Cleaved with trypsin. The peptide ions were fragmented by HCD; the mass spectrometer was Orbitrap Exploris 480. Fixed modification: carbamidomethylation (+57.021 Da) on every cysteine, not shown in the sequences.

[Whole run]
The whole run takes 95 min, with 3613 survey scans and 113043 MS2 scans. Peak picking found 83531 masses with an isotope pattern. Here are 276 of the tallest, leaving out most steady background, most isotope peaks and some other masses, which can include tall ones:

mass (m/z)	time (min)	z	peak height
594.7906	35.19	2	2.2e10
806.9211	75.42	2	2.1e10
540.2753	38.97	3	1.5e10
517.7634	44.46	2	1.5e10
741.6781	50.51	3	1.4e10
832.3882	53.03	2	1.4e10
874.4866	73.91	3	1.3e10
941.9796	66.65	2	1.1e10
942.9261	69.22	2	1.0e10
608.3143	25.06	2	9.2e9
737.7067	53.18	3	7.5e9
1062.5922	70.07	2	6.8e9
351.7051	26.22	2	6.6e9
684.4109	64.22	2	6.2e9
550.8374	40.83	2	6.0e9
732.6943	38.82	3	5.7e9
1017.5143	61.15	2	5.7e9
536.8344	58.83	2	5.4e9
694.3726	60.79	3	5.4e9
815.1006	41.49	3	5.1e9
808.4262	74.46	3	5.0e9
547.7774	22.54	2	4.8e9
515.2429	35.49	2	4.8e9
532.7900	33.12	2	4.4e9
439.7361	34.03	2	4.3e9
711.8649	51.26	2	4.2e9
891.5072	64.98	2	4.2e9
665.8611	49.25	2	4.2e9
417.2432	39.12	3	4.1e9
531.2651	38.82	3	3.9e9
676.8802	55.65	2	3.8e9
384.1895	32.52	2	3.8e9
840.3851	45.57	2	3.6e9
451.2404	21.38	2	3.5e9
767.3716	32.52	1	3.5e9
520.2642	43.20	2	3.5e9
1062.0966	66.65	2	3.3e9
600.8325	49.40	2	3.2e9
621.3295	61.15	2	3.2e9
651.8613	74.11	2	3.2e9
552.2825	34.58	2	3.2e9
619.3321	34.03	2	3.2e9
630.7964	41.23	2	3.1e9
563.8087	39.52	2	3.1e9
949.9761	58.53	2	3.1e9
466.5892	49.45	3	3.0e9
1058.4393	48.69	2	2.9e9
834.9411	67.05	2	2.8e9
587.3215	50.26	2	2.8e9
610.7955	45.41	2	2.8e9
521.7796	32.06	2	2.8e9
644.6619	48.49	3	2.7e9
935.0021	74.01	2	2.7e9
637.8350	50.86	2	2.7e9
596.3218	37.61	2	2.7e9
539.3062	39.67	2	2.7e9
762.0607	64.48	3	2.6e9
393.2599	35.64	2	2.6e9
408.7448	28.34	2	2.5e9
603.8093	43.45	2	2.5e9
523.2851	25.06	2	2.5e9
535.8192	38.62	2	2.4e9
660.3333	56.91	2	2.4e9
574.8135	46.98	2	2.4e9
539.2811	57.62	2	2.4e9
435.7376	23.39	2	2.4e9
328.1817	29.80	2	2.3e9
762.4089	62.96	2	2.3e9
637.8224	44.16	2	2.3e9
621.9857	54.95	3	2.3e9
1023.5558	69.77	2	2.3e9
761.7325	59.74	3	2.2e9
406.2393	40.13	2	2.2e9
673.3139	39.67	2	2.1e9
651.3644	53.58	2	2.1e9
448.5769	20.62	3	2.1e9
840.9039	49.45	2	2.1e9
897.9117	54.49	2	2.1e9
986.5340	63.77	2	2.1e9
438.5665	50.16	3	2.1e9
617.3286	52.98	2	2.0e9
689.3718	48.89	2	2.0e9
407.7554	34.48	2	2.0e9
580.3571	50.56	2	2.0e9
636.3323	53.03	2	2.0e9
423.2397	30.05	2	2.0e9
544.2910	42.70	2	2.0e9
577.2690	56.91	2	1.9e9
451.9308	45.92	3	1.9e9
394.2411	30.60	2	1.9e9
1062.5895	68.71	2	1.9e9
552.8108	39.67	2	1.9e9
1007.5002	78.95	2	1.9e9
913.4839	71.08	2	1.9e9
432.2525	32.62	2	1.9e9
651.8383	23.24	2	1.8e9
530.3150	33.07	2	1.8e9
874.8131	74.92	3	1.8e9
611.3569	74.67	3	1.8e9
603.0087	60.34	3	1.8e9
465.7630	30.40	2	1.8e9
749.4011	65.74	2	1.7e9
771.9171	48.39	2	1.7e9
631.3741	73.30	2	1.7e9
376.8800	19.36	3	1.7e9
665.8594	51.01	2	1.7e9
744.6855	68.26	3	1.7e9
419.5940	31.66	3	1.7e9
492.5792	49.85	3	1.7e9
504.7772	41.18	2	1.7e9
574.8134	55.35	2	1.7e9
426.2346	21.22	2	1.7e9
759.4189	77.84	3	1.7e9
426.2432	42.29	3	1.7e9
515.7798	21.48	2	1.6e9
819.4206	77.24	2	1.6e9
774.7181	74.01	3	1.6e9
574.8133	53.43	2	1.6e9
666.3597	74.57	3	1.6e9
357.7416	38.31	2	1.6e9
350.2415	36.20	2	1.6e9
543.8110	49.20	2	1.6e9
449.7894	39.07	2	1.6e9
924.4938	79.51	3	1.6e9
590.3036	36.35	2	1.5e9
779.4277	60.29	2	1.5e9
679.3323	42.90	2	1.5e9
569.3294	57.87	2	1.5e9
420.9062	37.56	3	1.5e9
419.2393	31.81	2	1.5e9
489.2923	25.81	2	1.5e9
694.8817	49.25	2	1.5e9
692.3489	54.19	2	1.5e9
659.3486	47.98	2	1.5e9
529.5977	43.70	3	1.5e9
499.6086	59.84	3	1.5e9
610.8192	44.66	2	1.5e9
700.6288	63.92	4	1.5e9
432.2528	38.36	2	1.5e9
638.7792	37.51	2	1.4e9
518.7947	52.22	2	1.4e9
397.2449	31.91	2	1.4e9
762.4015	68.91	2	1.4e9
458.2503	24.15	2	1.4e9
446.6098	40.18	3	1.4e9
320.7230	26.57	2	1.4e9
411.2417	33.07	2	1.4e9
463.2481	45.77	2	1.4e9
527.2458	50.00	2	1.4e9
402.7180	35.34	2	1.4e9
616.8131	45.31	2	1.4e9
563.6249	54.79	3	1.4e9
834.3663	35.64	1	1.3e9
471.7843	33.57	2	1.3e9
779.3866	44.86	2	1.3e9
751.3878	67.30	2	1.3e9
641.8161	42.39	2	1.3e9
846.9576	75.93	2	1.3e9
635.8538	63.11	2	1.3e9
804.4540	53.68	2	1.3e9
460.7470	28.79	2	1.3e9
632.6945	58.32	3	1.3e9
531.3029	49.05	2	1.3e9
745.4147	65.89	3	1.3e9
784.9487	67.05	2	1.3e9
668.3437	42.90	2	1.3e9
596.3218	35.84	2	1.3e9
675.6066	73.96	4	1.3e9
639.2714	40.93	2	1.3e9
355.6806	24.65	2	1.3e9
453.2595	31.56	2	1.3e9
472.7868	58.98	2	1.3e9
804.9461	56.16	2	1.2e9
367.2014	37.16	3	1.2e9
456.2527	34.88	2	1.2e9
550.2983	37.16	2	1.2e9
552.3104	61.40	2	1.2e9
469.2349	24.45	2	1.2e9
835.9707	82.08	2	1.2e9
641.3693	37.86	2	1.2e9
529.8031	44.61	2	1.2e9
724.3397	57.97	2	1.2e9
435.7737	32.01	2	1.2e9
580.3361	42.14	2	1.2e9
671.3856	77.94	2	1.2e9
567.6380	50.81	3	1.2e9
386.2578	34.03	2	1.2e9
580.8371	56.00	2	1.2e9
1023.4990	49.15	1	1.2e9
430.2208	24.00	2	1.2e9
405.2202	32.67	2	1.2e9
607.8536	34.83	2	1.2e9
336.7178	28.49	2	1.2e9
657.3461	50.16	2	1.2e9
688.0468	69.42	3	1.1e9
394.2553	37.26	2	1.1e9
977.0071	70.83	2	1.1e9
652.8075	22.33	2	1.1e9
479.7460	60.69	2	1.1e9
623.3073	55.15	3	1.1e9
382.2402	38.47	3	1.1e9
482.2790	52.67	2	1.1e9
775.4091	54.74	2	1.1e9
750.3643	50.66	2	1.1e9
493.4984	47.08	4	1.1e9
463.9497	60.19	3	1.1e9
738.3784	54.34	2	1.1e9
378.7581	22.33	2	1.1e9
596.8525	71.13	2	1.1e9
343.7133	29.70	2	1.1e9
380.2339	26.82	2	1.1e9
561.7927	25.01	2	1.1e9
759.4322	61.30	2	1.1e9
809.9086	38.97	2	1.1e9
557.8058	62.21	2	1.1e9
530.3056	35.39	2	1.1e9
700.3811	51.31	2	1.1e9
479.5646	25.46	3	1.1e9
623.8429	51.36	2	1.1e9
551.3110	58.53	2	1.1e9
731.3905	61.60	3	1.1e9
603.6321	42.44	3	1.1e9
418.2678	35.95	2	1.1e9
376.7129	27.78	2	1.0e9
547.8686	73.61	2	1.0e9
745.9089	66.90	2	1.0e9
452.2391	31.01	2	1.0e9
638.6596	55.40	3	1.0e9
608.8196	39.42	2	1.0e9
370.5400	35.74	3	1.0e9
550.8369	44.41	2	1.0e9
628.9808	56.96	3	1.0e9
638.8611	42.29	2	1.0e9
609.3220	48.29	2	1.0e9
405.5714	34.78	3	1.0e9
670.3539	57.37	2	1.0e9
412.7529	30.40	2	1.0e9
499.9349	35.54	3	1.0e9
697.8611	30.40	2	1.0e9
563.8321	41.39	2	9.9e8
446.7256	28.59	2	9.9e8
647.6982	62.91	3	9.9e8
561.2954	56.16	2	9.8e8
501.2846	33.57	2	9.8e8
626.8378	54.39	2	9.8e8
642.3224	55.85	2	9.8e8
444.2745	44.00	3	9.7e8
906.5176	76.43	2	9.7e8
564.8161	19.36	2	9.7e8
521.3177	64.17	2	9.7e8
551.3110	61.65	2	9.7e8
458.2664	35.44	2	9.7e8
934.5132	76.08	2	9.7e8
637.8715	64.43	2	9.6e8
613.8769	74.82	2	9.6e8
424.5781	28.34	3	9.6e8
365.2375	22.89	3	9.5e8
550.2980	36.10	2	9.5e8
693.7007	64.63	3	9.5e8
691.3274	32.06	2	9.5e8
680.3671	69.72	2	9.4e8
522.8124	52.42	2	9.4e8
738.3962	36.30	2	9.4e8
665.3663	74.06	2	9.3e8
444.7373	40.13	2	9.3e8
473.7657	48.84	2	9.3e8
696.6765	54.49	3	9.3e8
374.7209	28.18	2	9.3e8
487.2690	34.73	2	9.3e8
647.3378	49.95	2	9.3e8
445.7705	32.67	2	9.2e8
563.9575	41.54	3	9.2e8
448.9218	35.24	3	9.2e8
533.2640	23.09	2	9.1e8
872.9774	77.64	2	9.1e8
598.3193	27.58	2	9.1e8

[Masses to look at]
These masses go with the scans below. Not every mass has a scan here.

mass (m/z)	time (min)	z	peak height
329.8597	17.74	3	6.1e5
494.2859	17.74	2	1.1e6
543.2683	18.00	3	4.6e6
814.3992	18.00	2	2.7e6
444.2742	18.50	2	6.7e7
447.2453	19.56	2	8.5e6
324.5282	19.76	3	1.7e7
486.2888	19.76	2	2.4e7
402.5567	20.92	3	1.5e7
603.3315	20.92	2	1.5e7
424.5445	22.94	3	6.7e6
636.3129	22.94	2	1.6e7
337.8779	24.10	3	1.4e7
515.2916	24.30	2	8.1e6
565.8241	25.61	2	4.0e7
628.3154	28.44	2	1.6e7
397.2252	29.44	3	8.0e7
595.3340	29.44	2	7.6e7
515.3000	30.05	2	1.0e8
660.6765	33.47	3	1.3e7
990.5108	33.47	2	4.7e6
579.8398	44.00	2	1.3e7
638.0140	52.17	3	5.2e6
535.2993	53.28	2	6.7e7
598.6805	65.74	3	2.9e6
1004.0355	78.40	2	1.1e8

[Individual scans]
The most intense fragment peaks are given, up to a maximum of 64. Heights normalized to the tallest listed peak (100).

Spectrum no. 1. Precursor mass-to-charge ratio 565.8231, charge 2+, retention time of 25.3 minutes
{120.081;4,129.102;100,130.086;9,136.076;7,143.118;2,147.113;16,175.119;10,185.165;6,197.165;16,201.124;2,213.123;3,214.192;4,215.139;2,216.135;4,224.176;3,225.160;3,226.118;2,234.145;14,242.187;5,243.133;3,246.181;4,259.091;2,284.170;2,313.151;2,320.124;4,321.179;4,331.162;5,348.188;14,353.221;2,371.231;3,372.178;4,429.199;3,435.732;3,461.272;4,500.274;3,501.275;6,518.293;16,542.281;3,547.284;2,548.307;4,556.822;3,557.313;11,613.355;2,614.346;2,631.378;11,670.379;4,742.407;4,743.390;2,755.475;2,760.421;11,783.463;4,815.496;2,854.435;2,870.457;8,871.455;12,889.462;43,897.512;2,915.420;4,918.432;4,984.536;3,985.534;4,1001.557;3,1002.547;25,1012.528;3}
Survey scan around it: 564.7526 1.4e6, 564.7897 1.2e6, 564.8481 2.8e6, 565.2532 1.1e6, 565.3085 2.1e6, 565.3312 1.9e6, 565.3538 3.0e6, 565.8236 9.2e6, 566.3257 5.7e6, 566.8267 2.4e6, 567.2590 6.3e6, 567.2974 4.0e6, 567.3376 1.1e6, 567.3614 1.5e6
Proposed peptides:
1. KIEELGLNSK: very high
Ions assigned: 129.102 (y1-H2O+) | 130.086 (y1-NH3+) | 147.113 (y1+) | 214.192 (a2+) | 215.139 (int IE-CO) | 216.135 (y2-H2O+) | 224.176 (b2-H2O+) | 225.160 (b2-NH3+) | 234.145 (y2+) | 242.187 (b2+) | 243.133 (int IE) | 259.091 (int EE) | 331.162 (y3-NH3+) | 348.188 (y3+) | 353.221 (b3-H2O+) | 371.231 (b3+) | 372.178 (int IEE) | 429.199 (int EELG) | 461.272 (y4+) | 500.274 (b4+) | 518.293 (y5+) | 556.822 (parent-H2O++) | 557.313 (parent-NH3++) | 613.355 (b5+) | 614.346 (y6-NH3+) | 631.378 (y6+) | 670.379 (b6+) | 742.407 (y7-H2O+) | 743.390 (y7-NH3+) | 760.421 (y7+) | 783.463 (b7+) | 871.455 (y8-H2O+) | 889.462 (y8+) | 897.512 (b8+) | 984.536 (b9+) | 1002.547 (y9+)

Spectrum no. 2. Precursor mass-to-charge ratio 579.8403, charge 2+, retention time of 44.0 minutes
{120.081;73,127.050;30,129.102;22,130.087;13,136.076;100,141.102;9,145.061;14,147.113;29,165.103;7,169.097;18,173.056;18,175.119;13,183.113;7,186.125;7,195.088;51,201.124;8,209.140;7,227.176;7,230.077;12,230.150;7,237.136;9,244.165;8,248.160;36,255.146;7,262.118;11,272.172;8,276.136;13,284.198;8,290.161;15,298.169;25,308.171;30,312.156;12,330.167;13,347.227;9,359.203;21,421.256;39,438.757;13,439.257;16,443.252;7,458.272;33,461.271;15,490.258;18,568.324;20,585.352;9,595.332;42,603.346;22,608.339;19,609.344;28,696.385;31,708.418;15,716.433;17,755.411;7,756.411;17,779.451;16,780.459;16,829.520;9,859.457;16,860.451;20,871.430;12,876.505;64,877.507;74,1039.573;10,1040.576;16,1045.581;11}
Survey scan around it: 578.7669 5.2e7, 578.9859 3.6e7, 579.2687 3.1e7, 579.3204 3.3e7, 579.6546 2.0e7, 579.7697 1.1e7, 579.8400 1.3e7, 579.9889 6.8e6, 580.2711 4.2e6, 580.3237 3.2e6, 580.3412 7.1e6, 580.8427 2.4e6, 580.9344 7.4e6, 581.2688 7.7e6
Proposed peptides:
1. ISELLLGGASAK: high
Ions assigned: 129.102 (y1-H2O+) | 130.087 (y1-NH3+) | 147.113 (y1+) | 183.113 (b2-H2O+) | 201.124 (b2+) | 312.156 (b3-H2O+) | 330.167 (b3+) | 443.252 (b4+) | 490.258 (y6+) | 603.346 (y7+) | 708.418 (b7-H2O+) | 716.433 (y8+) | 829.520 (y9+) | 1045.581 (y11+)
Looks chimeric with: HGIIFQYPAIHVSPR/3 at m/z 578.99, with 175.119 (y1+) | 195.088 (b2+) | 272.172 (y2+) | 308.171 (b3+) | 359.203 (y3+) | 421.256 (b4+) | 458.272 (y4+) | 568.324 (b5+) | 595.332 (y5+) | 696.385 (b6+) | 779.451 (y7+) | 876.505 (y8+) | 1039.573 (y9+)

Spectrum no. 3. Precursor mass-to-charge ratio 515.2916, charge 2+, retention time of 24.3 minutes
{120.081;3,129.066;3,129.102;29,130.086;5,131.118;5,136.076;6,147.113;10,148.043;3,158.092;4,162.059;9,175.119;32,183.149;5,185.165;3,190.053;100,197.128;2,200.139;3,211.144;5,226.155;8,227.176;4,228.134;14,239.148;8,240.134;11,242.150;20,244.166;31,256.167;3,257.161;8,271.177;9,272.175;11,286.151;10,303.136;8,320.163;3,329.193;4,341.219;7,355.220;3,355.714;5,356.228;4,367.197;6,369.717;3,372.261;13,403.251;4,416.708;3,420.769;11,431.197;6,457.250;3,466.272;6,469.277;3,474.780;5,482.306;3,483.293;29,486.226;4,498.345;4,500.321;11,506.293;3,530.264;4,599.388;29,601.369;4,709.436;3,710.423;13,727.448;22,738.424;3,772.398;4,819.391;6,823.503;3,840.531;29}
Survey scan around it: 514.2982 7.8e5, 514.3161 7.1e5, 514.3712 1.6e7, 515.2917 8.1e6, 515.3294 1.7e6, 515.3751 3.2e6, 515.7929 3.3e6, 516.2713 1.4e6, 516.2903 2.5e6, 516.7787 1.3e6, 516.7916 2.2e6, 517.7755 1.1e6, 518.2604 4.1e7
Proposed peptides:
1. [Acetyl]-M[Oxidation]LQVQKPK: very high
Ions assigned: 129.102 (y1-H2O+) | 130.086 (y1-NH3+) | 147.113 (y1+) | 162.059 (a1+) | 190.053 (b1+) | 200.139 (int QV-CO) | 226.155 (y2-H2O+) | 228.134 (int QV) | 242.150 (y4-NH3++) | 244.166 (y2+) | 257.161 (int QK) | 303.136 (b2+) | 341.219 (int LQV) | 355.714 (y6-NH3++) | 356.228 (int VQK) | 367.197 (b3-CH4SO+) | 372.261 (y3+) | 420.769 (y7++) | 431.197 (b3+) | 469.277 (int LQVQ) | 482.306 (y4-H2O+) | 483.293 (y4-NH3+) | 500.321 (y4+) | 530.264 (b4+) | 599.388 (y5+) | 710.423 (y6-NH3+) | 727.448 (y6+) | 823.503 (y7-NH3+) | 840.531 (y7+)

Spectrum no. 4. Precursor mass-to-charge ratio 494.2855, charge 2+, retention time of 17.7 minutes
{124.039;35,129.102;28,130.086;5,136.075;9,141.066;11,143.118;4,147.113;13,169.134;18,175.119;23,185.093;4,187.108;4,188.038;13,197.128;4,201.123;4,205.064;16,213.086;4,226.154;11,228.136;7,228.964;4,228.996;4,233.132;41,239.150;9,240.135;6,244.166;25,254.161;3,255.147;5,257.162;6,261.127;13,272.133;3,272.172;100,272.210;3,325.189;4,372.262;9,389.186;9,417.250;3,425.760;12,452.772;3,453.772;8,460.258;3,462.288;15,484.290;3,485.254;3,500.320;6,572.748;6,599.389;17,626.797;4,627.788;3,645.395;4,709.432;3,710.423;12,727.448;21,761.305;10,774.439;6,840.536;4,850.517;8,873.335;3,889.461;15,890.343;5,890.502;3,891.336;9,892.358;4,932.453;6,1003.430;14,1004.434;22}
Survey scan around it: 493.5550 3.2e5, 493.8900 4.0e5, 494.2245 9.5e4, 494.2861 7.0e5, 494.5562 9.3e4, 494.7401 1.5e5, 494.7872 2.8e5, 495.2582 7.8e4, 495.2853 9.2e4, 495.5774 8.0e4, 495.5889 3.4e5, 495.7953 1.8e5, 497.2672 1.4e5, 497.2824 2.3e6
Compared with scan 3, the neutral mass is about 42.01 Da lighter. The peaks in common include scan 3's y1+, y2+, y3+, y4+, y5+, y6+ and y7+. Shifted by that mass: that scan's b2+ to 261.127, b3+ to 389.186.
Proposed peptides:
1. M[Oxidation]LQVQKPK: very high
Ions assigned: 129.102 (y1-H2O+) | 130.086 (y1-NH3+) | 147.113 (y1+) | 197.128 (b2-CH4SO+) | 226.154 (y2-H2O+) | 233.132 (a2+) | 244.166 (y2+) | 261.127 (b2+) | 325.189 (b3-CH4SO+) | 372.262 (y3+) | 389.186 (b3+) | 462.288 (parent-CH4SO++) | 484.290 (int QVQK) | 500.320 (y4+) | 599.389 (y5+) | 710.423 (y6-NH3+) | 727.448 (y6+) | 840.536 (y7+)

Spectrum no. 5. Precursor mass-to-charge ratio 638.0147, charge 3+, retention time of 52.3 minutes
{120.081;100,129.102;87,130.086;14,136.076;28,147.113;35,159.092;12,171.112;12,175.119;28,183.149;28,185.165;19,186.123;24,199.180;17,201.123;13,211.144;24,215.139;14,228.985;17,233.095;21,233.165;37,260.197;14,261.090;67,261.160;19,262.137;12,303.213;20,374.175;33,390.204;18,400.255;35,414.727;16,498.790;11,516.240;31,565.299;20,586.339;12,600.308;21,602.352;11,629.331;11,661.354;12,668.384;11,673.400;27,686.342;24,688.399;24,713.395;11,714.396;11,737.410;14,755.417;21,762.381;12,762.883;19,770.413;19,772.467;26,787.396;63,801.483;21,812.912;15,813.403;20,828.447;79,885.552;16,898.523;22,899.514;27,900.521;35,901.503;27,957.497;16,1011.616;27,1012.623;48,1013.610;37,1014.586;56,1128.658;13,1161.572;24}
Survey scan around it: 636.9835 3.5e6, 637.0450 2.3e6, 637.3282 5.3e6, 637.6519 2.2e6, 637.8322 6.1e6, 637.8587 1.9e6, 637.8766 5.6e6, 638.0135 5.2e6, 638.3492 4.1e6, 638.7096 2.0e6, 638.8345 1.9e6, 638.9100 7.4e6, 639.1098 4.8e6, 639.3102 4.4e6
Proposed peptides:
1. RNIVGGASVTEELWPGVK: high
Ions assigned: 129.102 (y1-H2O+) | 130.086 (y1-NH3+) | 147.113 (y1+) | 159.092 (imm. W) | 400.255 (y4+) | 414.727 (y7++) | 586.339 (y5+) | 668.384 (b7+) | 737.410 (b8-H2O+) | 755.417 (b8+) | 828.447 (y7+) | 957.497 (y8+)

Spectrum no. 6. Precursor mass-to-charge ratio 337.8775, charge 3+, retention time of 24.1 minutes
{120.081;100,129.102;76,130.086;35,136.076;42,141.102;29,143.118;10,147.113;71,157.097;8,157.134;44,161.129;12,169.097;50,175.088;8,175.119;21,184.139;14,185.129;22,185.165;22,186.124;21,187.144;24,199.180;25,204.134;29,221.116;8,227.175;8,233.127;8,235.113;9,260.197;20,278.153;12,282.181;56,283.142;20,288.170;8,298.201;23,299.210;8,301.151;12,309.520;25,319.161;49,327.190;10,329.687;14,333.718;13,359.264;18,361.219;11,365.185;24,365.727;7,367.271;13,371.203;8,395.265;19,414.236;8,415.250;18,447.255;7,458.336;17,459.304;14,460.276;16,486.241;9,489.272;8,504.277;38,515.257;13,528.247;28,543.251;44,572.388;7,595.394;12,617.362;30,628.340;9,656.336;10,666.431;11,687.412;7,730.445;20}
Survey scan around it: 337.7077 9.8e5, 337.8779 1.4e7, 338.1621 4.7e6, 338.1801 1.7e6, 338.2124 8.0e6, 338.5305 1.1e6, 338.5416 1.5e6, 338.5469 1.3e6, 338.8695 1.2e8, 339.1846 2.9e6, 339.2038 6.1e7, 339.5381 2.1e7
Proposed peptides:
1. PAIIIGKDGK: very high
Ions assigned: 129.102 (y1-H2O+) | 130.086 (y1-NH3+) | 141.102 (a2+) | 147.113 (y1+) | 169.097 (b2+) | 186.124 (y2-H2O+) | 204.134 (y2+) | 282.181 (b3+) | 299.210 (int IGK) | 301.151 (y3-H2O+) | 319.161 (y3+) | 365.727 (y7++) | 367.271 (a4+) | 395.265 (b4+) | 414.236 (int IGKD) | 447.255 (y4+) | 504.277 (y5+) | 617.362 (y6+) | 730.445 (y7+)

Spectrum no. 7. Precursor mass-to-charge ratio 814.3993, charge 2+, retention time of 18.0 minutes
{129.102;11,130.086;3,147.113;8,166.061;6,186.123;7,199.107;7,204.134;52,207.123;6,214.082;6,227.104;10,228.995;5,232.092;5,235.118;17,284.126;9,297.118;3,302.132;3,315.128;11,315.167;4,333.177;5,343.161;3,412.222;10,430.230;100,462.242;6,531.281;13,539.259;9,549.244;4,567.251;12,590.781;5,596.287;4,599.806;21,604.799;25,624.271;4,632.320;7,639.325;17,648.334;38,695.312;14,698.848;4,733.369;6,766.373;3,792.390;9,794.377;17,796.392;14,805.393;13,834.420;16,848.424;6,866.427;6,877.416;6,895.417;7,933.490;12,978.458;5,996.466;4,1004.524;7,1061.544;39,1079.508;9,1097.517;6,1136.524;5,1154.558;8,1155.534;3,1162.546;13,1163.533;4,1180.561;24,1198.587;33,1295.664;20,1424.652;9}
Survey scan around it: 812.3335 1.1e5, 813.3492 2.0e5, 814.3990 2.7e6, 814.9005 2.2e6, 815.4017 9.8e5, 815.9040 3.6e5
Proposed peptides:
1. SGSTPHGAVTTTTPEGK: very high
Ions assigned: 129.102 (y1-H2O+) | 130.086 (y1-NH3+) | 147.113 (y1+) | 186.123 (y2-H2O+) | 199.107 (int TP) | 204.134 (y2+) | 207.123 (int PH-CO) | 214.082 (b3-H2O+) | 227.104 (int PE) | 232.092 (b3+) | 235.118 (int PH) | 284.126 (int PEG) | 315.128 (b4-H2O+) | 315.167 (y3-H2O+) | 333.177 (y3+) | 343.161 (int GSTP) | 412.222 (y4-H2O+) | 430.230 (y4+) | 462.242 (int PHGAV) | 531.281 (y5+) | 539.259 (a6+) | 549.244 (b6-H2O+) | 567.251 (b6+) | 590.781 (b13-H2O++) | 599.806 (y12++) | 624.271 (b7+) | 632.320 (y6+) | 639.325 (y13-H2O++) | 648.334 (y13++) | 695.312 (b8+) | 698.848 (y14++) | 733.369 (y7+) | 794.377 (b9+) | 805.393 (parent-H2O++) | 834.420 (y8+) | 877.416 (b10-H2O+) | 895.417 (b10+) | 933.490 (y9+) | 978.458 (b11-H2O+) | 996.466 (b11+) | 1004.524 (y10+) | 1061.544 (y11+) | 1079.508 (b12-H2O+) | 1097.517 (b12+) | 1180.561 (b13-H2O+) | 1198.587 (b13+) | 1295.664 (y13+) | 1424.652 (b15+)

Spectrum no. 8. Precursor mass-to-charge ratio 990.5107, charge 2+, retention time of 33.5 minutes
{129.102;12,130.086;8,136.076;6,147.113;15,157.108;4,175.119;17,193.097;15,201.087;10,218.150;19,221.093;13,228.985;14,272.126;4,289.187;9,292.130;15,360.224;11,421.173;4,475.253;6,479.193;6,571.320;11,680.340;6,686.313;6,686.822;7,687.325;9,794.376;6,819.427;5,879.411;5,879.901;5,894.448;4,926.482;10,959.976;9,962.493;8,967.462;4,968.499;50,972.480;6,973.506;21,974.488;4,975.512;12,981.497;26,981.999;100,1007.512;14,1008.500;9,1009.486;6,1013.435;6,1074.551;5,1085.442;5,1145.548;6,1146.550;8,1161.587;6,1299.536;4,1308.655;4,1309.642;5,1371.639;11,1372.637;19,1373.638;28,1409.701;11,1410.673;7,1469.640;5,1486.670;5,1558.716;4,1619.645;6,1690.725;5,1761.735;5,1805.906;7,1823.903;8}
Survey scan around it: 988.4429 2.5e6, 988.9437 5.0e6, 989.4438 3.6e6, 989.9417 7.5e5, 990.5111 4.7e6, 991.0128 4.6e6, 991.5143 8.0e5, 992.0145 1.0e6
Proposed peptides:
1. RVISESFSTPSNTLSQAR: high
Ions assigned: 157.108 (y1-H2O+) | 175.119 (y1+) | 819.427 (b7+) | 894.448 (b17-H2O++) | 973.506 (y9+) | 981.497 (parent-H2O++) | 981.999 (parent-NH3++) | 1007.512 (b9+) | 1074.551 (y10+) | 1161.587 (y11+) | 1308.655 (y12+) | 1805.906 (b17+) | 1823.903 (y17+)

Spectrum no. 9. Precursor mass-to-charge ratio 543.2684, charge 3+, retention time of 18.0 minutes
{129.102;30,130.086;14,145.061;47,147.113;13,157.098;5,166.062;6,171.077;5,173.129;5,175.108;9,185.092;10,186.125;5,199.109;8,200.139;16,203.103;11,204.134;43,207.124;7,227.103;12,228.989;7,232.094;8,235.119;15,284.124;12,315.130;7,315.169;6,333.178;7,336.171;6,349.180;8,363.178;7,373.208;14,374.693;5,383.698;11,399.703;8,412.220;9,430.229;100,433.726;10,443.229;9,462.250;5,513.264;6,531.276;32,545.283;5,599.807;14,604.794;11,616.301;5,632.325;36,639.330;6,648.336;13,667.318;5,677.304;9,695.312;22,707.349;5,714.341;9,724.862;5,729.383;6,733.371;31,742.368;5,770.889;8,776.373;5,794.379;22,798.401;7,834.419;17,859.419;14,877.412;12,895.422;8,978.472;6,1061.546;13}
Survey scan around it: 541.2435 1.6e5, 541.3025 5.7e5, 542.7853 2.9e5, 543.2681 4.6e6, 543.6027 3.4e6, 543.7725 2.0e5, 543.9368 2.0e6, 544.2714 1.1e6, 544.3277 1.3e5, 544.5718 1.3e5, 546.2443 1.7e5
The same neutral mass as scan 7, at another charge and at about the same time. The peaks in common include that scan's y4+, y5+, y6+, y7+, y8+, y11+, y12++ and y13++.
Proposed peptides:
1. SGSTPHGAVTTTTPEGK: very high
Ions assigned: 129.102 (y1-H2O+) | 130.086 (y1-NH3+) | 145.061 (b2+) | 147.113 (y1+) | 175.108 (int TT-CO) | 185.092 (int TT-H2O) | 186.125 (y2-H2O+) | 199.109 (int TP) | 203.103 (int TT) | 204.134 (y2+) | 207.124 (int PH-CO) | 227.103 (int PE) | 232.094 (b3+) | 235.119 (int PH) | 284.124 (b6++) | 315.130 (b4-H2O+) | 315.169 (y3-H2O+) | 333.178 (y3+) | 363.178 (int PHGA) | 373.208 (int AVTT) | 412.220 (y4-H2O+) | 430.229 (y4+) | 513.264 (y5-H2O+) | 531.276 (y5+) | 599.807 (y12++) | 632.325 (y6+) | 639.330 (y13-H2O++) | 648.336 (y13++) | 667.318 (a8+) | 677.304 (b8-H2O+) | 695.312 (b8+) | 733.371 (y7+) | 742.368 (y15++) | 770.889 (y16++) | 776.373 (b9-H2O+) | 794.379 (b9+) | 834.419 (y8+) | 877.412 (b10-H2O+) | 895.422 (b10+) | 978.472 (b11-H2O+) | 1061.546 (y11+)

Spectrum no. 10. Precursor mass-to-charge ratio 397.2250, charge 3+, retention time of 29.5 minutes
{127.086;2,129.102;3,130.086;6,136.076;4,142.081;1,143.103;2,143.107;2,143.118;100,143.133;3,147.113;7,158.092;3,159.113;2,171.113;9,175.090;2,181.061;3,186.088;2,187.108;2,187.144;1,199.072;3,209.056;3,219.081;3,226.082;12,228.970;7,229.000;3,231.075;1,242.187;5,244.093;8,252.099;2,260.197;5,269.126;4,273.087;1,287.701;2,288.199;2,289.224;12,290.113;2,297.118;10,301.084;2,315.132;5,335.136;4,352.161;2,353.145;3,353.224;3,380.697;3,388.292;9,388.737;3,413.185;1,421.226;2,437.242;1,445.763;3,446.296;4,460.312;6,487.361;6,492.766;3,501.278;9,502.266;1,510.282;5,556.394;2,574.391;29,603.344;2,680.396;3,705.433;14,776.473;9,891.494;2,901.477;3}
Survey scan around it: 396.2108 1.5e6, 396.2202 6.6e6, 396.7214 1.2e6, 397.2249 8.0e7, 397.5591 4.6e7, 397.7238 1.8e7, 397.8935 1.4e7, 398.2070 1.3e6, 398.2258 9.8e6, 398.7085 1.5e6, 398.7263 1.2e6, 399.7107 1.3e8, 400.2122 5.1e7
Proposed peptides:
1. GIENAMSVVK[Methyl]K: high
Ions assigned: 129.102 (y1-H2O+) | 130.086 (y1-NH3+) | 143.118 (a2+) | 147.113 (y1+) | 158.092 (int NA-CO) | 159.113 (int SV-CO) | 171.113 (b2+) | 186.088 (int NA) | 187.108 (int SV) | 219.081 (int MS) | 226.082 (int EN-H2O) | 242.187 (int VK[Methyl]) | 244.093 (int EN) | 287.701 (y5++) | 289.224 (y2+) | 297.118 (int ENA-H2O) | 315.132 (int ENA) | 353.224 (y6++) | 388.292 (y3+) | 388.737 (y7++) | 437.242 (y8-NH3++) | 445.763 (y8++) | 487.361 (y4+) | 501.278 (y9-H2O++) | 510.282 (y9++) | 574.391 (y5+) | 705.433 (y6+) | 776.473 (y7+)

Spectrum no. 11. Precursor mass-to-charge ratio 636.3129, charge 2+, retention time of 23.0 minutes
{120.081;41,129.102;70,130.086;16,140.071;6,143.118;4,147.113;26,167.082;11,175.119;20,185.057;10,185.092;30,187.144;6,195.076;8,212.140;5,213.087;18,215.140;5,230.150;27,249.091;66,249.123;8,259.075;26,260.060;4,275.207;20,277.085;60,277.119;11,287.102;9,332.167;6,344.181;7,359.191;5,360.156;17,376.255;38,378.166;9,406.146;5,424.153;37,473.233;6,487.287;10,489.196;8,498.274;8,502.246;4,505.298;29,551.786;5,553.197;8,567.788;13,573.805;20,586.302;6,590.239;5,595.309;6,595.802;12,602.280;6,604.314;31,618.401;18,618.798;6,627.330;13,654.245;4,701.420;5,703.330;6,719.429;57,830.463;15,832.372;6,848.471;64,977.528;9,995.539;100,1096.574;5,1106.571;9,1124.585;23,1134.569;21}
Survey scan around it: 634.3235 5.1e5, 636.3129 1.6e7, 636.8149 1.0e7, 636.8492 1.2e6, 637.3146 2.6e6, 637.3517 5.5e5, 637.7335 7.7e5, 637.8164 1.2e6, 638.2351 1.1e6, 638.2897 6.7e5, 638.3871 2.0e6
Proposed peptides:
1. M[Oxidation]EFETIETKK: very high
Ions assigned: 120.081 (imm. F) | 129.102 (y1-H2O+) | 130.086 (y1-NH3+) | 147.113 (y1+) | 187.144 (int TI-CO) | 212.140 (int TK-H2O) | 213.087 (b2-CH4SO+) | 215.140 (int TI) | 230.150 (int TK) | 249.091 (a2+) | 249.123 (int EF-CO) | 259.075 (b2-H2O+) | 275.207 (y2+) | 277.085 (b2+) | 277.119 (int EF) | 344.181 (int ETI) | 359.191 (int ETK) | 360.156 (b3-CH4SO+) | 376.255 (y3+) | 378.166 (int FET) | 406.146 (b3-H2O+) | 424.153 (b3+) | 487.287 (y4-H2O+) | 489.196 (b4-CH4SO+) | 498.274 (y8++) | 505.298 (y4+) | 553.197 (b4+) | 604.314 (parent-CH4SO++) | 654.245 (b5+) | 701.420 (y6-H2O+) | 703.330 (b6-CH4SO+) | 719.429 (y6+) | 830.463 (y7-H2O+) | 832.372 (b7-CH4SO+) | 848.471 (y7+) | 977.528 (y8-H2O+) | 995.539 (y8+) | 1106.571 (y9-H2O+) | 1124.585 (y9+)

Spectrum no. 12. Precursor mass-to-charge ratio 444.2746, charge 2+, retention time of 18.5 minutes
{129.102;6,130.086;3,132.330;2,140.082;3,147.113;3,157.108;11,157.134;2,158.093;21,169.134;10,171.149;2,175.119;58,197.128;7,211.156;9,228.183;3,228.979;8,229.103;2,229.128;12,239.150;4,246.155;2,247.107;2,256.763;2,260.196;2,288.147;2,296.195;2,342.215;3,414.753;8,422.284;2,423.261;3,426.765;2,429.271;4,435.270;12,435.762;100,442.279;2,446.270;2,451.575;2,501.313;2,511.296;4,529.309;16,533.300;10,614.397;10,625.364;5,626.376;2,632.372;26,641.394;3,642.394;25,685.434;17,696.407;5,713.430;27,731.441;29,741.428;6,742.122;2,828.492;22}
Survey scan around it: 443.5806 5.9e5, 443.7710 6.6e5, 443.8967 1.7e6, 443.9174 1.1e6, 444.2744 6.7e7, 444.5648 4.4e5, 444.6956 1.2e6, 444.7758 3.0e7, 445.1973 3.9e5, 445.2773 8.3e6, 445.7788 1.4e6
Proposed peptides:
1. RVVSSLAR: very high
Ions assigned: 157.108 (y1-H2O+) | 158.093 (y1-NH3+) | 175.119 (y1+) | 228.183 (a2+) | 229.128 (y2-NH3+) | 239.150 (b2-NH3+) | 246.155 (y2+) | 342.215 (y3-NH3+) | 435.270 (parent-H2O++) | 435.762 (parent-NH3++) | 442.279 (b4+) | 446.270 (y4+) | 501.313 (a5+) | 511.296 (b5-H2O+) | 529.309 (b5+) | 533.300 (y5+) | 614.397 (a6+) | 625.364 (b6-NH3+) | 632.372 (y6+) | 642.394 (b6+) | 685.434 (a7+) | 696.407 (b7-NH3+) | 713.430 (b7+) | 731.441 (y7+)

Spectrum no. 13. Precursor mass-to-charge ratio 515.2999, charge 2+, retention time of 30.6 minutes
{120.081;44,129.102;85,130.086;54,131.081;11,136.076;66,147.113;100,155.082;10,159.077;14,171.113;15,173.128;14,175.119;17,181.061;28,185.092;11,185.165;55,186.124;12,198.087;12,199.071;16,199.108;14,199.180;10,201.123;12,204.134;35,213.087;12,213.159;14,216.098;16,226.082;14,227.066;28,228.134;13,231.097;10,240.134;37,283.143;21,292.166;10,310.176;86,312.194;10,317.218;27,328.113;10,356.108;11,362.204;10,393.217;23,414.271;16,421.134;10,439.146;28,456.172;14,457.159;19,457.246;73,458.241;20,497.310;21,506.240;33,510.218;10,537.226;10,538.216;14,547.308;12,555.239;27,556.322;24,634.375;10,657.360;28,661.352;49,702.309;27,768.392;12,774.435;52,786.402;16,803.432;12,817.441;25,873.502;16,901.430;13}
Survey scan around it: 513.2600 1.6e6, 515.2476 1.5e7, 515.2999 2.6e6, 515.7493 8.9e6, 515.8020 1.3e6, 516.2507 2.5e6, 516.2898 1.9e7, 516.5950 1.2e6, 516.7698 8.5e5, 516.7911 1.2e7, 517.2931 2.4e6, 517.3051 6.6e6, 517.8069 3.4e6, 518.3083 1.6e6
Proposed peptides:
1. VINVEISQK: high
Ions assigned: 129.102 (y1-H2O+) | 130.086 (y1-NH3+) | 147.113 (y1+) | 185.165 (a2+) | 213.159 (b2+) | 310.176 (b3-NH3+) | 362.204 (y3+) | 457.246 (y8-NH3++) | 817.441 (y7+)

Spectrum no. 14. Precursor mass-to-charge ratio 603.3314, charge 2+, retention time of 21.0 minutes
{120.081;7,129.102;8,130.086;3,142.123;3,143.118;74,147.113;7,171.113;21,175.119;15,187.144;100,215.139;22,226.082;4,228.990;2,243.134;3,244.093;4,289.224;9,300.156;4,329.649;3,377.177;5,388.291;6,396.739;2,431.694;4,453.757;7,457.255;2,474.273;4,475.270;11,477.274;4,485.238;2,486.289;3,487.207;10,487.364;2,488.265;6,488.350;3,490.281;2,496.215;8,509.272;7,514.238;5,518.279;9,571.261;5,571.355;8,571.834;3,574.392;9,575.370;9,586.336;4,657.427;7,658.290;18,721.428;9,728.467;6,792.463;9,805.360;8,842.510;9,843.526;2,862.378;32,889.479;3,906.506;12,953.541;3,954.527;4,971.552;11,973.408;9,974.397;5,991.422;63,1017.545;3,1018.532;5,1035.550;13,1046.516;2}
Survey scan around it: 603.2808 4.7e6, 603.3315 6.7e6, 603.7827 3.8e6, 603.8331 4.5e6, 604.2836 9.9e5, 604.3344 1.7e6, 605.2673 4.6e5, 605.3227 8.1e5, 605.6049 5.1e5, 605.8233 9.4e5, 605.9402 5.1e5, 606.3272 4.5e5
Compared with scan 10, this peptide measures about 16.00 Da heavier. Shared peaks include that scan's b2+, y1+, y2+, y3+, y4+ and y5+. Shifted by that mass, divided by the ion's charge: that scan's y6+ to 721.428, y7+ to 792.463, y7++ to 396.739, y8++ to 453.757, y9++ to 518.279.
Proposed peptides:
1. GIENAM[Oxidation]SVVK[Methyl]K: high
Ions assigned: 129.102 (y1-H2O+) | 130.086 (y1-NH3+) | 143.118 (a2+) | 147.113 (y1+) | 171.113 (b2+) | 289.224 (y2+) | 300.156 (b3+) | 388.291 (y3+) | 396.739 (y7++) | 453.757 (y8++) | 485.238 (b5+) | 487.364 (y4+) | 509.272 (y9-H2O++) | 518.279 (y9++) | 574.392 (y5+) | 657.427 (y6-CH4SO+) | 721.428 (y6+) | 728.467 (y7-CH4SO+) | 792.463 (y7+) | 842.510 (y8-CH4SO+) | 889.479 (y8-NH3+) | 906.506 (y8+) | 971.552 (y9-CH4SO+) | 1017.545 (y9-H2O+) | 1018.532 (y9-NH3+) | 1035.550 (y9+)

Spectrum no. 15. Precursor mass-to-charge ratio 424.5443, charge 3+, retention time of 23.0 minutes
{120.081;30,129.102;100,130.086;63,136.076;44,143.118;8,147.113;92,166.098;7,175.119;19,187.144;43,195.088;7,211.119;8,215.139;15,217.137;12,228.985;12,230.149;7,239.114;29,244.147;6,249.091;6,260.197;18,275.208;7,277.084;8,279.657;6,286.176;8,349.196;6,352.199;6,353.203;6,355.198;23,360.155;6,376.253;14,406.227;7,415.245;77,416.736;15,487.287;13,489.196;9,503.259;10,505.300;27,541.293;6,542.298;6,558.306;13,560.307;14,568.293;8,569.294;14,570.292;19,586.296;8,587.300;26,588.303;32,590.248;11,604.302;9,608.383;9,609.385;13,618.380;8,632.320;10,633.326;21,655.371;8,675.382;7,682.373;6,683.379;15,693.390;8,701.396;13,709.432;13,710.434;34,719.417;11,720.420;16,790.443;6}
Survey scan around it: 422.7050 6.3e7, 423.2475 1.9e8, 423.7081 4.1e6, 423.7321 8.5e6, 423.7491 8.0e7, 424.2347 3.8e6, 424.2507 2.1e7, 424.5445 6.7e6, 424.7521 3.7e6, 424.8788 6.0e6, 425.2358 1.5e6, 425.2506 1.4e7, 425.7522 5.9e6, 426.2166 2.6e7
The same neutral mass as scan 11, at another charge and at about the same time. Shared peaks include scan 11's b2+, y1+, y2+, y3+, y4+ and y6+.
Proposed peptides:
1. M[Oxidation]EFETIETKK: very high
Ions assigned: 120.081 (imm. F) | 129.102 (y1-H2O+) | 130.086 (y1-NH3+) | 147.113 (y1+) | 244.147 (y4-H2O++) | 249.091 (a2+) | 275.208 (y2+) | 277.084 (b2+) | 360.155 (b3-CH4SO+) | 376.253 (y3+) | 487.287 (y4-H2O+) | 489.196 (b4-CH4SO+) | 505.300 (y4+) | 590.248 (b5-CH4SO+) | 618.380 (y5+) | 719.417 (y6+)

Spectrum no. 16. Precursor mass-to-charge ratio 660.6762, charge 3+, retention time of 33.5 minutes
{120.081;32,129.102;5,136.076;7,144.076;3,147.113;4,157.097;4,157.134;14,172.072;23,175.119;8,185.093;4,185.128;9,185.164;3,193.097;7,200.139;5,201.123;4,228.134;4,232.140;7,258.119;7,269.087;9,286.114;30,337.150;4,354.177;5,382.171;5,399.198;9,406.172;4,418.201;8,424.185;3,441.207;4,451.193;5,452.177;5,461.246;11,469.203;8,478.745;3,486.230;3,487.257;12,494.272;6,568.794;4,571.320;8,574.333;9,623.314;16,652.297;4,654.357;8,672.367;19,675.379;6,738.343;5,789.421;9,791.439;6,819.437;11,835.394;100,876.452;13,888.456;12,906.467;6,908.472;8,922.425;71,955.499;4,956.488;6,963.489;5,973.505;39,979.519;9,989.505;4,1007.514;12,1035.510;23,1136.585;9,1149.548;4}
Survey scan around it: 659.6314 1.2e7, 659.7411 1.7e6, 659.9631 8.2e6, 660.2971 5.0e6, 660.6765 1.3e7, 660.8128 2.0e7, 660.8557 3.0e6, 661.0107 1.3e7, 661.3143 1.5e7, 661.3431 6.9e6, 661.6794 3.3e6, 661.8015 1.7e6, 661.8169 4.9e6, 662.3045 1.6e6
The same neutral mass as scan 8, in a different charge state and at about the same time. The peaks in common include that scan's b7+, b9+, y1+ and y9+.
Proposed peptides:
1. RVISESFSTPSNTLSQAR: very high
Ions assigned: 120.081 (b2-NH3++) | 175.119 (y1+) | 461.246 (y4+) | 478.745 (y9-NH3++) | 487.257 (y9++) | 574.333 (y5+) | 654.357 (b6-H2O+) | 672.367 (b6+) | 675.379 (y6+) | 789.421 (y7+) | 791.439 (a7+) | 819.437 (b7+) | 876.452 (y8+) | 888.456 (b8-H2O+) | 906.467 (b8+) | 955.499 (y9-H2O+) | 956.488 (y9-NH3+) | 973.505 (y9+) | 979.519 (a9+) | 989.505 (b9-H2O+) | 1007.514 (b9+)
Looks chimeric with: NGNLSPDEYVGR/2 at m/z 660.81, with 172.072 (b2+) | 232.140 (y2+) | 286.114 (b3+) | 399.198 (b4+) | 486.230 (b5+) | 494.272 (y4+) | 623.314 (y5+) | 738.343 (y6+) | 835.394 (y7+) | 922.425 (y8+) | 1035.510 (y9+) | 1149.548 (y10+)

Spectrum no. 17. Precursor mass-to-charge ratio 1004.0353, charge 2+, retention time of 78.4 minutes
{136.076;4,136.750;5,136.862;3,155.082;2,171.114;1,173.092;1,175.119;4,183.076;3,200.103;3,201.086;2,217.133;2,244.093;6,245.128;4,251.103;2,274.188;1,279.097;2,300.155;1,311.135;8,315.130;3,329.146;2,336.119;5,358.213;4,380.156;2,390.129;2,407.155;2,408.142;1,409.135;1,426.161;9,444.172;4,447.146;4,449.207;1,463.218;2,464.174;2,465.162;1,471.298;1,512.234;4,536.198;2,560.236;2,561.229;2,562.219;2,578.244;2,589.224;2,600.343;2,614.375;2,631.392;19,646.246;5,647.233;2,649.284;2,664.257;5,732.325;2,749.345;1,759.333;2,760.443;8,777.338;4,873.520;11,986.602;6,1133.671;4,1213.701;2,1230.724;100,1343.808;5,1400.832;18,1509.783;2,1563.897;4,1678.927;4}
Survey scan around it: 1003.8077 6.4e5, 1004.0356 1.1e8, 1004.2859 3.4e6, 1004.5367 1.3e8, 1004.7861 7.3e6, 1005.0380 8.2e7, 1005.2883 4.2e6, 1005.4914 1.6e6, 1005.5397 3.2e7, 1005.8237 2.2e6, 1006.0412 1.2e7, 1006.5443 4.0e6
Proposed peptides:
1. EAQDYGLPFIIEPLFVR: very high
Ions assigned: 136.076 (imm. Y) | 171.114 (int GL) | 173.092 (a2+) | 175.119 (y1+) | 183.076 (b2-H2O+) | 200.103 (int AQ) | 201.086 (b2+) | 217.133 (int PF-CO) | 244.093 (int QD) | 245.128 (int PF) | 251.103 (int DY-CO) | 274.188 (y2+) | 279.097 (int DY) | 311.135 (b3-H2O+) | 315.130 (int AQD) | 329.146 (b3+) | 336.119 (int DYG) | 358.213 (int LPF) | 407.155 (int QDY) | 426.161 (b4-H2O+) | 444.172 (b4+) | 449.207 (int DYGL) | 464.174 (int QDYG) | 471.298 (int LPFI) | 589.224 (b5-H2O+) | 600.343 (int PFIIE) | 631.392 (y5+) | 646.246 (b6-H2O+) | 647.233 (b6-NH3+) | 664.257 (b6+) | 749.345 (a7+) | 759.333 (b7-H2O+) | 777.338 (b7+) | 873.520 (y7+) | 986.602 (y8+) | 1133.671 (y9+) | 1213.701 (y10-NH3+) | 1230.724 (y10+) | 1343.808 (y11+) | 1400.832 (y12+) | 1563.897 (y13+) | 1678.927 (y14+)

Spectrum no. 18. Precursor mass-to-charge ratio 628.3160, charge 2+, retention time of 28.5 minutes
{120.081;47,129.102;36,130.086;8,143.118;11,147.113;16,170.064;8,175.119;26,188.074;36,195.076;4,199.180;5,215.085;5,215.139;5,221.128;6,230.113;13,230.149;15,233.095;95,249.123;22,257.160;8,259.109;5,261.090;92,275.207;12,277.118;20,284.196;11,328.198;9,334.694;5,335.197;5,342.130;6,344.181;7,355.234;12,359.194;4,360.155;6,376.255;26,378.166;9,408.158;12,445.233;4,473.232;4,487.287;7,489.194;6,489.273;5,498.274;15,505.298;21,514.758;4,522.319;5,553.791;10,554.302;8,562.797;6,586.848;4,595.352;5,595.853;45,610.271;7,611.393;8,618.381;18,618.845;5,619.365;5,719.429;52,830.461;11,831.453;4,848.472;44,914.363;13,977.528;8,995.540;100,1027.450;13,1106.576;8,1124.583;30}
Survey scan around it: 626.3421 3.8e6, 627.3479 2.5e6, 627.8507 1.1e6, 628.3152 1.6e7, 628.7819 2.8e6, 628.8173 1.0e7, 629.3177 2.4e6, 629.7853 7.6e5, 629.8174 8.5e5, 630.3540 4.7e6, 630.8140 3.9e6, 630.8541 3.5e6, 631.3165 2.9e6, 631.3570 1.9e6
Compared with scan 15, this peptide measures about 15.99 Da lighter. The peaks in common include scan 15's y1+, y2+, y3+, y4+, y5+ and y6+. Shifted by that mass: that scan's b2+ to 261.090.
Proposed peptides:
1. MEFETIETKK: very high
Ions assigned: 120.081 (imm. F) | 129.102 (y1-H2O+) | 130.086 (y1-NH3+) | 147.113 (y1+) | 215.139 (int TI) | 230.149 (int TK) | 233.095 (a2+) | 249.123 (int EF-CO) | 259.109 (int EF-H2O) | 261.090 (b2+) | 275.207 (y2+) | 277.118 (int EF) | 344.181 (int ETI) | 359.194 (int ETK) | 360.155 (int FET-H2O) | 376.255 (y3+) | 378.166 (int FET) | 408.158 (b3+) | 487.287 (y4-H2O+) | 489.273 (y8-H2O++) | 498.274 (y8++) | 505.298 (y4+) | 553.791 (y9-H2O++) | 562.797 (y9++) | 618.381 (y5+) | 719.429 (y6+) | 830.461 (y7-H2O+) | 831.453 (y7-NH3+) | 848.472 (y7+) | 977.528 (y8-H2O+) | 995.540 (y8+) | 1106.576 (y9-H2O+) | 1124.583 (y9+)

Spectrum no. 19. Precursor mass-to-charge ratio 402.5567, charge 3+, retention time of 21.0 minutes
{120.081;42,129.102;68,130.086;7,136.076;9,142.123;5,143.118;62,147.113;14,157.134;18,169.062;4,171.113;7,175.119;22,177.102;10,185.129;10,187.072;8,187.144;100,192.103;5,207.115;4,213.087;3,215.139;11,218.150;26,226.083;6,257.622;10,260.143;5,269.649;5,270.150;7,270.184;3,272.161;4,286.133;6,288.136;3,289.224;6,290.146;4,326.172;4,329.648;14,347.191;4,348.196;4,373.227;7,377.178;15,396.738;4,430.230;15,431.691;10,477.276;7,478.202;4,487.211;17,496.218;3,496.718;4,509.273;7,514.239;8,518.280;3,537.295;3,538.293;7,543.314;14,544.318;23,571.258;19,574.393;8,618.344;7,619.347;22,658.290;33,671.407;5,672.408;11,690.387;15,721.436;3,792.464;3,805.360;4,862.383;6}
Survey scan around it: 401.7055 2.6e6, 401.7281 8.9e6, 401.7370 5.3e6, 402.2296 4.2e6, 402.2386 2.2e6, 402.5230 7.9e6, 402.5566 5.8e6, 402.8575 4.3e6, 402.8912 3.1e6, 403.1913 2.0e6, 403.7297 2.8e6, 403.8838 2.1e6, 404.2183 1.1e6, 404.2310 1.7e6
Same neutral mass as scan 14, at another charge and at about the same time. The peaks in common include that scan's b2+, y1+, y2+, y5+, y7+, y7++ and y9++.
Proposed peptides:
1. GIENAM[Oxidation]SVVK[Methyl]K: moderate
Ions assigned: 129.102 (y1-H2O+) | 130.086 (y1-NH3+) | 143.118 (a2+) | 147.113 (y1+) | 171.113 (b2+) | 272.161 (a3+) | 289.224 (y2+) | 396.738 (y7++) | 509.273 (y9-H2O++) | 518.280 (y9++) | 574.393 (y5+) | 792.464 (y7+)

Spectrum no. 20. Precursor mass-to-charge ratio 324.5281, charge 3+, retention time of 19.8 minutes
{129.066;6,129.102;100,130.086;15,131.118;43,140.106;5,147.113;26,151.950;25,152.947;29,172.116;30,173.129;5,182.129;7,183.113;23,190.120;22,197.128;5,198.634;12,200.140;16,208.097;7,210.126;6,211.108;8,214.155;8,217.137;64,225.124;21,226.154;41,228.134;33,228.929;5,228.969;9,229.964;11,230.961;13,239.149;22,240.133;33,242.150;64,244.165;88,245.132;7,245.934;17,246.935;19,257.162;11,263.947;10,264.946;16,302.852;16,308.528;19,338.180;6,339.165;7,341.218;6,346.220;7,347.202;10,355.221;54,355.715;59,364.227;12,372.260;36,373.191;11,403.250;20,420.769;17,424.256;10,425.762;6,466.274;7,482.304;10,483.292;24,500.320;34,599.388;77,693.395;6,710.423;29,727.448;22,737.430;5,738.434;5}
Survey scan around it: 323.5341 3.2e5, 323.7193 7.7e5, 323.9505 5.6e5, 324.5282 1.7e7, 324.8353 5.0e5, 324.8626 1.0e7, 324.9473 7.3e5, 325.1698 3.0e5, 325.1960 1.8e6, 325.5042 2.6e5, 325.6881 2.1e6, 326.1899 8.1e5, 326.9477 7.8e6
Relative to scan 4, the neutral mass is about 15.99 Da lighter. Shared peaks include scan 4's y1+, y2+, y3+, y4+, y5+ and y6+. Shifted by that mass: that scan's b2+ to 245.132, b3+ to 373.191.
Proposed peptides:
1. MLQVQKPK: very high
Ions assigned: 129.102 (y1-H2O+) | 130.086 (y1-NH3+) | 147.113 (y1+) | 200.140 (int QV-CO) | 217.137 (a2+) | 226.154 (y2-H2O+) | 228.134 (int QV) | 242.150 (y4-NH3++) | 244.165 (y2+) | 245.132 (b2+) | 257.162 (int QK) | 341.218 (int LQV) | 355.715 (y6-NH3++) | 364.227 (y6++) | 372.260 (y3+) | 373.191 (b3+) | 420.769 (y7++) | 483.292 (y4-NH3+) | 500.320 (y4+) | 599.388 (y5+) | 710.423 (y6-NH3+) | 727.448 (y6+)

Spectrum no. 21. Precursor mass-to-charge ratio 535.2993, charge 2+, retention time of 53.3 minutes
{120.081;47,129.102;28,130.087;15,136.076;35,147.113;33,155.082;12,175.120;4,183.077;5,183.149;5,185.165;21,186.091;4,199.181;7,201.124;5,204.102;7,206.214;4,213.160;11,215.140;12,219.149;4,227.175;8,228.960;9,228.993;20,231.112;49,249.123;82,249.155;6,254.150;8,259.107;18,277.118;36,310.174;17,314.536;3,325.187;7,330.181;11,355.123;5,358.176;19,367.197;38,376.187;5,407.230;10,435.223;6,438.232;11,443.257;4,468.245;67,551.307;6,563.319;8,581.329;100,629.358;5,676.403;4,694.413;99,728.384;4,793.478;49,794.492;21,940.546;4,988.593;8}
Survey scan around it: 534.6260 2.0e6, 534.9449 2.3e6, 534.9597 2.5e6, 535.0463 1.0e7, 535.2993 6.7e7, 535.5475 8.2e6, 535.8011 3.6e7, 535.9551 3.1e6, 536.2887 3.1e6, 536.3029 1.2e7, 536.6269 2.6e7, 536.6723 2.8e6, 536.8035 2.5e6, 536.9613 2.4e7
Proposed peptides:
1. EFVILTGYK: very high
Ions assigned: 120.081 (imm. F) | 129.102 (y1-H2O+) | 130.087 (y1-NH3+) | 136.076 (imm. Y) | 147.113 (y1+) | 185.165 (int VI-CO) | 199.181 (int IL-CO) | 213.160 (int VI) | 215.140 (int LT) | 227.175 (int IL) | 249.123 (a2+) | 259.107 (b2-H2O+) | 277.118 (b2+) | 310.174 (y2+) | 358.176 (b3-H2O+) | 367.197 (y3+) | 376.187 (b3+) | 435.223 (int LTGY) | 468.245 (y4+) | 563.319 (y5-H2O+) | 581.329 (y5+) | 676.403 (y6-H2O+) | 694.413 (y6+) | 793.478 (y7+) | 940.546 (y8+)

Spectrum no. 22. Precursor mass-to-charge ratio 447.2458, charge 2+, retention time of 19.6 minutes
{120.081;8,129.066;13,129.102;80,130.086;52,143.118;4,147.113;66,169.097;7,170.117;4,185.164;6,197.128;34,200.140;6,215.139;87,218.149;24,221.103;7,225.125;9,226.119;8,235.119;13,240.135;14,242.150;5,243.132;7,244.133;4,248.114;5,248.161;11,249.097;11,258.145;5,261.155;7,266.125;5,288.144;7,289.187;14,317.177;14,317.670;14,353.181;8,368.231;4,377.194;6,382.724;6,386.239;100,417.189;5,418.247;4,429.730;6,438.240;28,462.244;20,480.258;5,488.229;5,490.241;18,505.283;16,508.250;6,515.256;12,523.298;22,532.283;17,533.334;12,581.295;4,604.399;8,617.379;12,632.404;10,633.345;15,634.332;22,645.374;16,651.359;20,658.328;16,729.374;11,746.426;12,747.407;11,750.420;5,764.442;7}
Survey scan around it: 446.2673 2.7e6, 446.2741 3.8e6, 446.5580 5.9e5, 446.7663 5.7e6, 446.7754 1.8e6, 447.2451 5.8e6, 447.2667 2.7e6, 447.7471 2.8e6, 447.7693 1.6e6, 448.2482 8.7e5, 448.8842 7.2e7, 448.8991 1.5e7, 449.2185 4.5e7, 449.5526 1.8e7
Proposed peptides:
1. EIQHPAAK: very high
Ions assigned: 129.102 (y1-H2O+) | 130.086 (y1-NH3+) | 147.113 (y1+) | 169.097 (int PA) | 200.140 (y2-H2O+) | 215.139 (a2+) | 218.149 (y2+) | 225.125 (b2-H2O+) | 235.119 (int HP) | 240.135 (int PAA) | 242.150 (int IQ) | 243.132 (b2+) | 266.125 (int QH) | 289.187 (y3+) | 317.670 (y6-NH3++) | 353.181 (b3-H2O+) | 368.231 (y4-H2O+) | 377.194 (int HPAA) | 382.724 (y7++) | 386.239 (y4+) | 438.240 (parent-H2O++) | 480.258 (a4+) | 490.241 (b4-H2O+) | 508.250 (b4+) | 523.298 (y5+) | 634.332 (y6-NH3+) | 651.359 (y6+) | 658.328 (b6-H2O+) | 729.374 (b7-H2O+) | 747.407 (y7-NH3+) | 764.442 (y7+)

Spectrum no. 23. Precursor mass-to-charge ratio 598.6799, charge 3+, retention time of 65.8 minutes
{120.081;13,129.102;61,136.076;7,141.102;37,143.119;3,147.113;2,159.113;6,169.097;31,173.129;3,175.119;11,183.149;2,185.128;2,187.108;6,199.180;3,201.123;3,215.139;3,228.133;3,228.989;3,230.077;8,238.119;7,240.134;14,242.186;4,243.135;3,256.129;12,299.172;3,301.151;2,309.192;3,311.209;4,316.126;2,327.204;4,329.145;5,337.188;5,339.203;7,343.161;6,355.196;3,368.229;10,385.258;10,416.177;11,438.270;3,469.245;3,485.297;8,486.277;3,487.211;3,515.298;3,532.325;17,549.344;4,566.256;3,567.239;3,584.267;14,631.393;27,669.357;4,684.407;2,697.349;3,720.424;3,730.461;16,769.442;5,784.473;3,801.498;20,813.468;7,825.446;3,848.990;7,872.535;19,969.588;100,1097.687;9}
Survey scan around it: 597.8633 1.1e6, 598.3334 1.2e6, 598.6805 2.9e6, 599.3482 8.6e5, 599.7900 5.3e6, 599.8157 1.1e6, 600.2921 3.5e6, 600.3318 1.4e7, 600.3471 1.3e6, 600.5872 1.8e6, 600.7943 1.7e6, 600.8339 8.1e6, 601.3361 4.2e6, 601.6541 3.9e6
Proposed peptides:
1. PASVNDLKPAAVVFPLR: very high
Ions assigned: 120.081 (imm. F) | 141.102 (a2+) | 159.113 (int SV-CO) | 169.097 (b2+) | 175.119 (y1+) | 187.108 (int SV) | 228.133 (a3+) | 230.077 (int ND) | 238.119 (b3-H2O+) | 240.134 (int PAA) | 242.186 (int LK) | 256.129 (b3+) | 301.151 (int SVN) | 327.204 (a4+) | 329.145 (int VND) | 337.188 (b4-H2O+) | 339.203 (int PAAV) | 343.161 (int NDL) | 355.196 (b4+) | 368.229 (y3-NH3+) | 385.258 (y3+) | 416.177 (int SVND) | 438.270 (int PAAVV) | 469.245 (b5+) | 485.297 (y9++) | 515.298 (y4-NH3+) | 532.325 (y4+) | 549.344 (y10++) | 566.256 (b6-H2O+) | 567.239 (b6-NH3+) | 584.267 (b6+) | 631.393 (y5+) | 669.357 (a7+) | 697.349 (b7+) | 720.424 (y13++) | 730.461 (y6+) | 784.473 (y7-NH3+) | 801.498 (y7+) | 813.468 (y15++) | 825.446 (b8+) | 848.990 (y16++) | 872.535 (y8+) | 969.588 (y9+) | 1097.687 (y10+)

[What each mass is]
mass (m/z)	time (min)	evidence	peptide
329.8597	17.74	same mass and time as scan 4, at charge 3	M[Oxidation]LQVQKPK
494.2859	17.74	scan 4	M[Oxidation]LQVQKPK
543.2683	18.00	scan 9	SGSTPHGAVTTTTPEGK
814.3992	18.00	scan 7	SGSTPHGAVTTTTPEGK
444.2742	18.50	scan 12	RVVSSLAR
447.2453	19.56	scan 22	EIQHPAAK
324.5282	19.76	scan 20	MLQVQKPK
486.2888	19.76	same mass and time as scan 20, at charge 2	MLQVQKPK
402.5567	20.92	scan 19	GIENAM[Oxidation]SVVK[Methyl]K (uncertain)
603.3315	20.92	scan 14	GIENAM[Oxidation]SVVK[Methyl]K
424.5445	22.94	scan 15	M[Oxidation]EFETIETKK
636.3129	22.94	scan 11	M[Oxidation]EFETIETKK
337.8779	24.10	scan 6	PAIIIGKDGK
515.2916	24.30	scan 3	[Acetyl]-M[Oxidation]LQVQKPK
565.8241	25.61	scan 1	KIEELGLNSK
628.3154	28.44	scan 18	MEFETIETKK
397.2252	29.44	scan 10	GIENAMSVVK[Methyl]K
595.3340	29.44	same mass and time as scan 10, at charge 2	GIENAMSVVK[Methyl]K
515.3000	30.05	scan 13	VINVEISQK
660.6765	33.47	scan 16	RVISESFSTPSNTLSQAR
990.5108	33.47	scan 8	RVISESFSTPSNTLSQAR
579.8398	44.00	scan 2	ISELLLGGASAK
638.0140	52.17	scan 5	RNIVGGASVTEELWPGVK
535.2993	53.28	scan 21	EFVILTGYK
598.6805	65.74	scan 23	PASVNDLKPAAVVFPLR
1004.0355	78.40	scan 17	EAQDYGLPFIIEPLFVR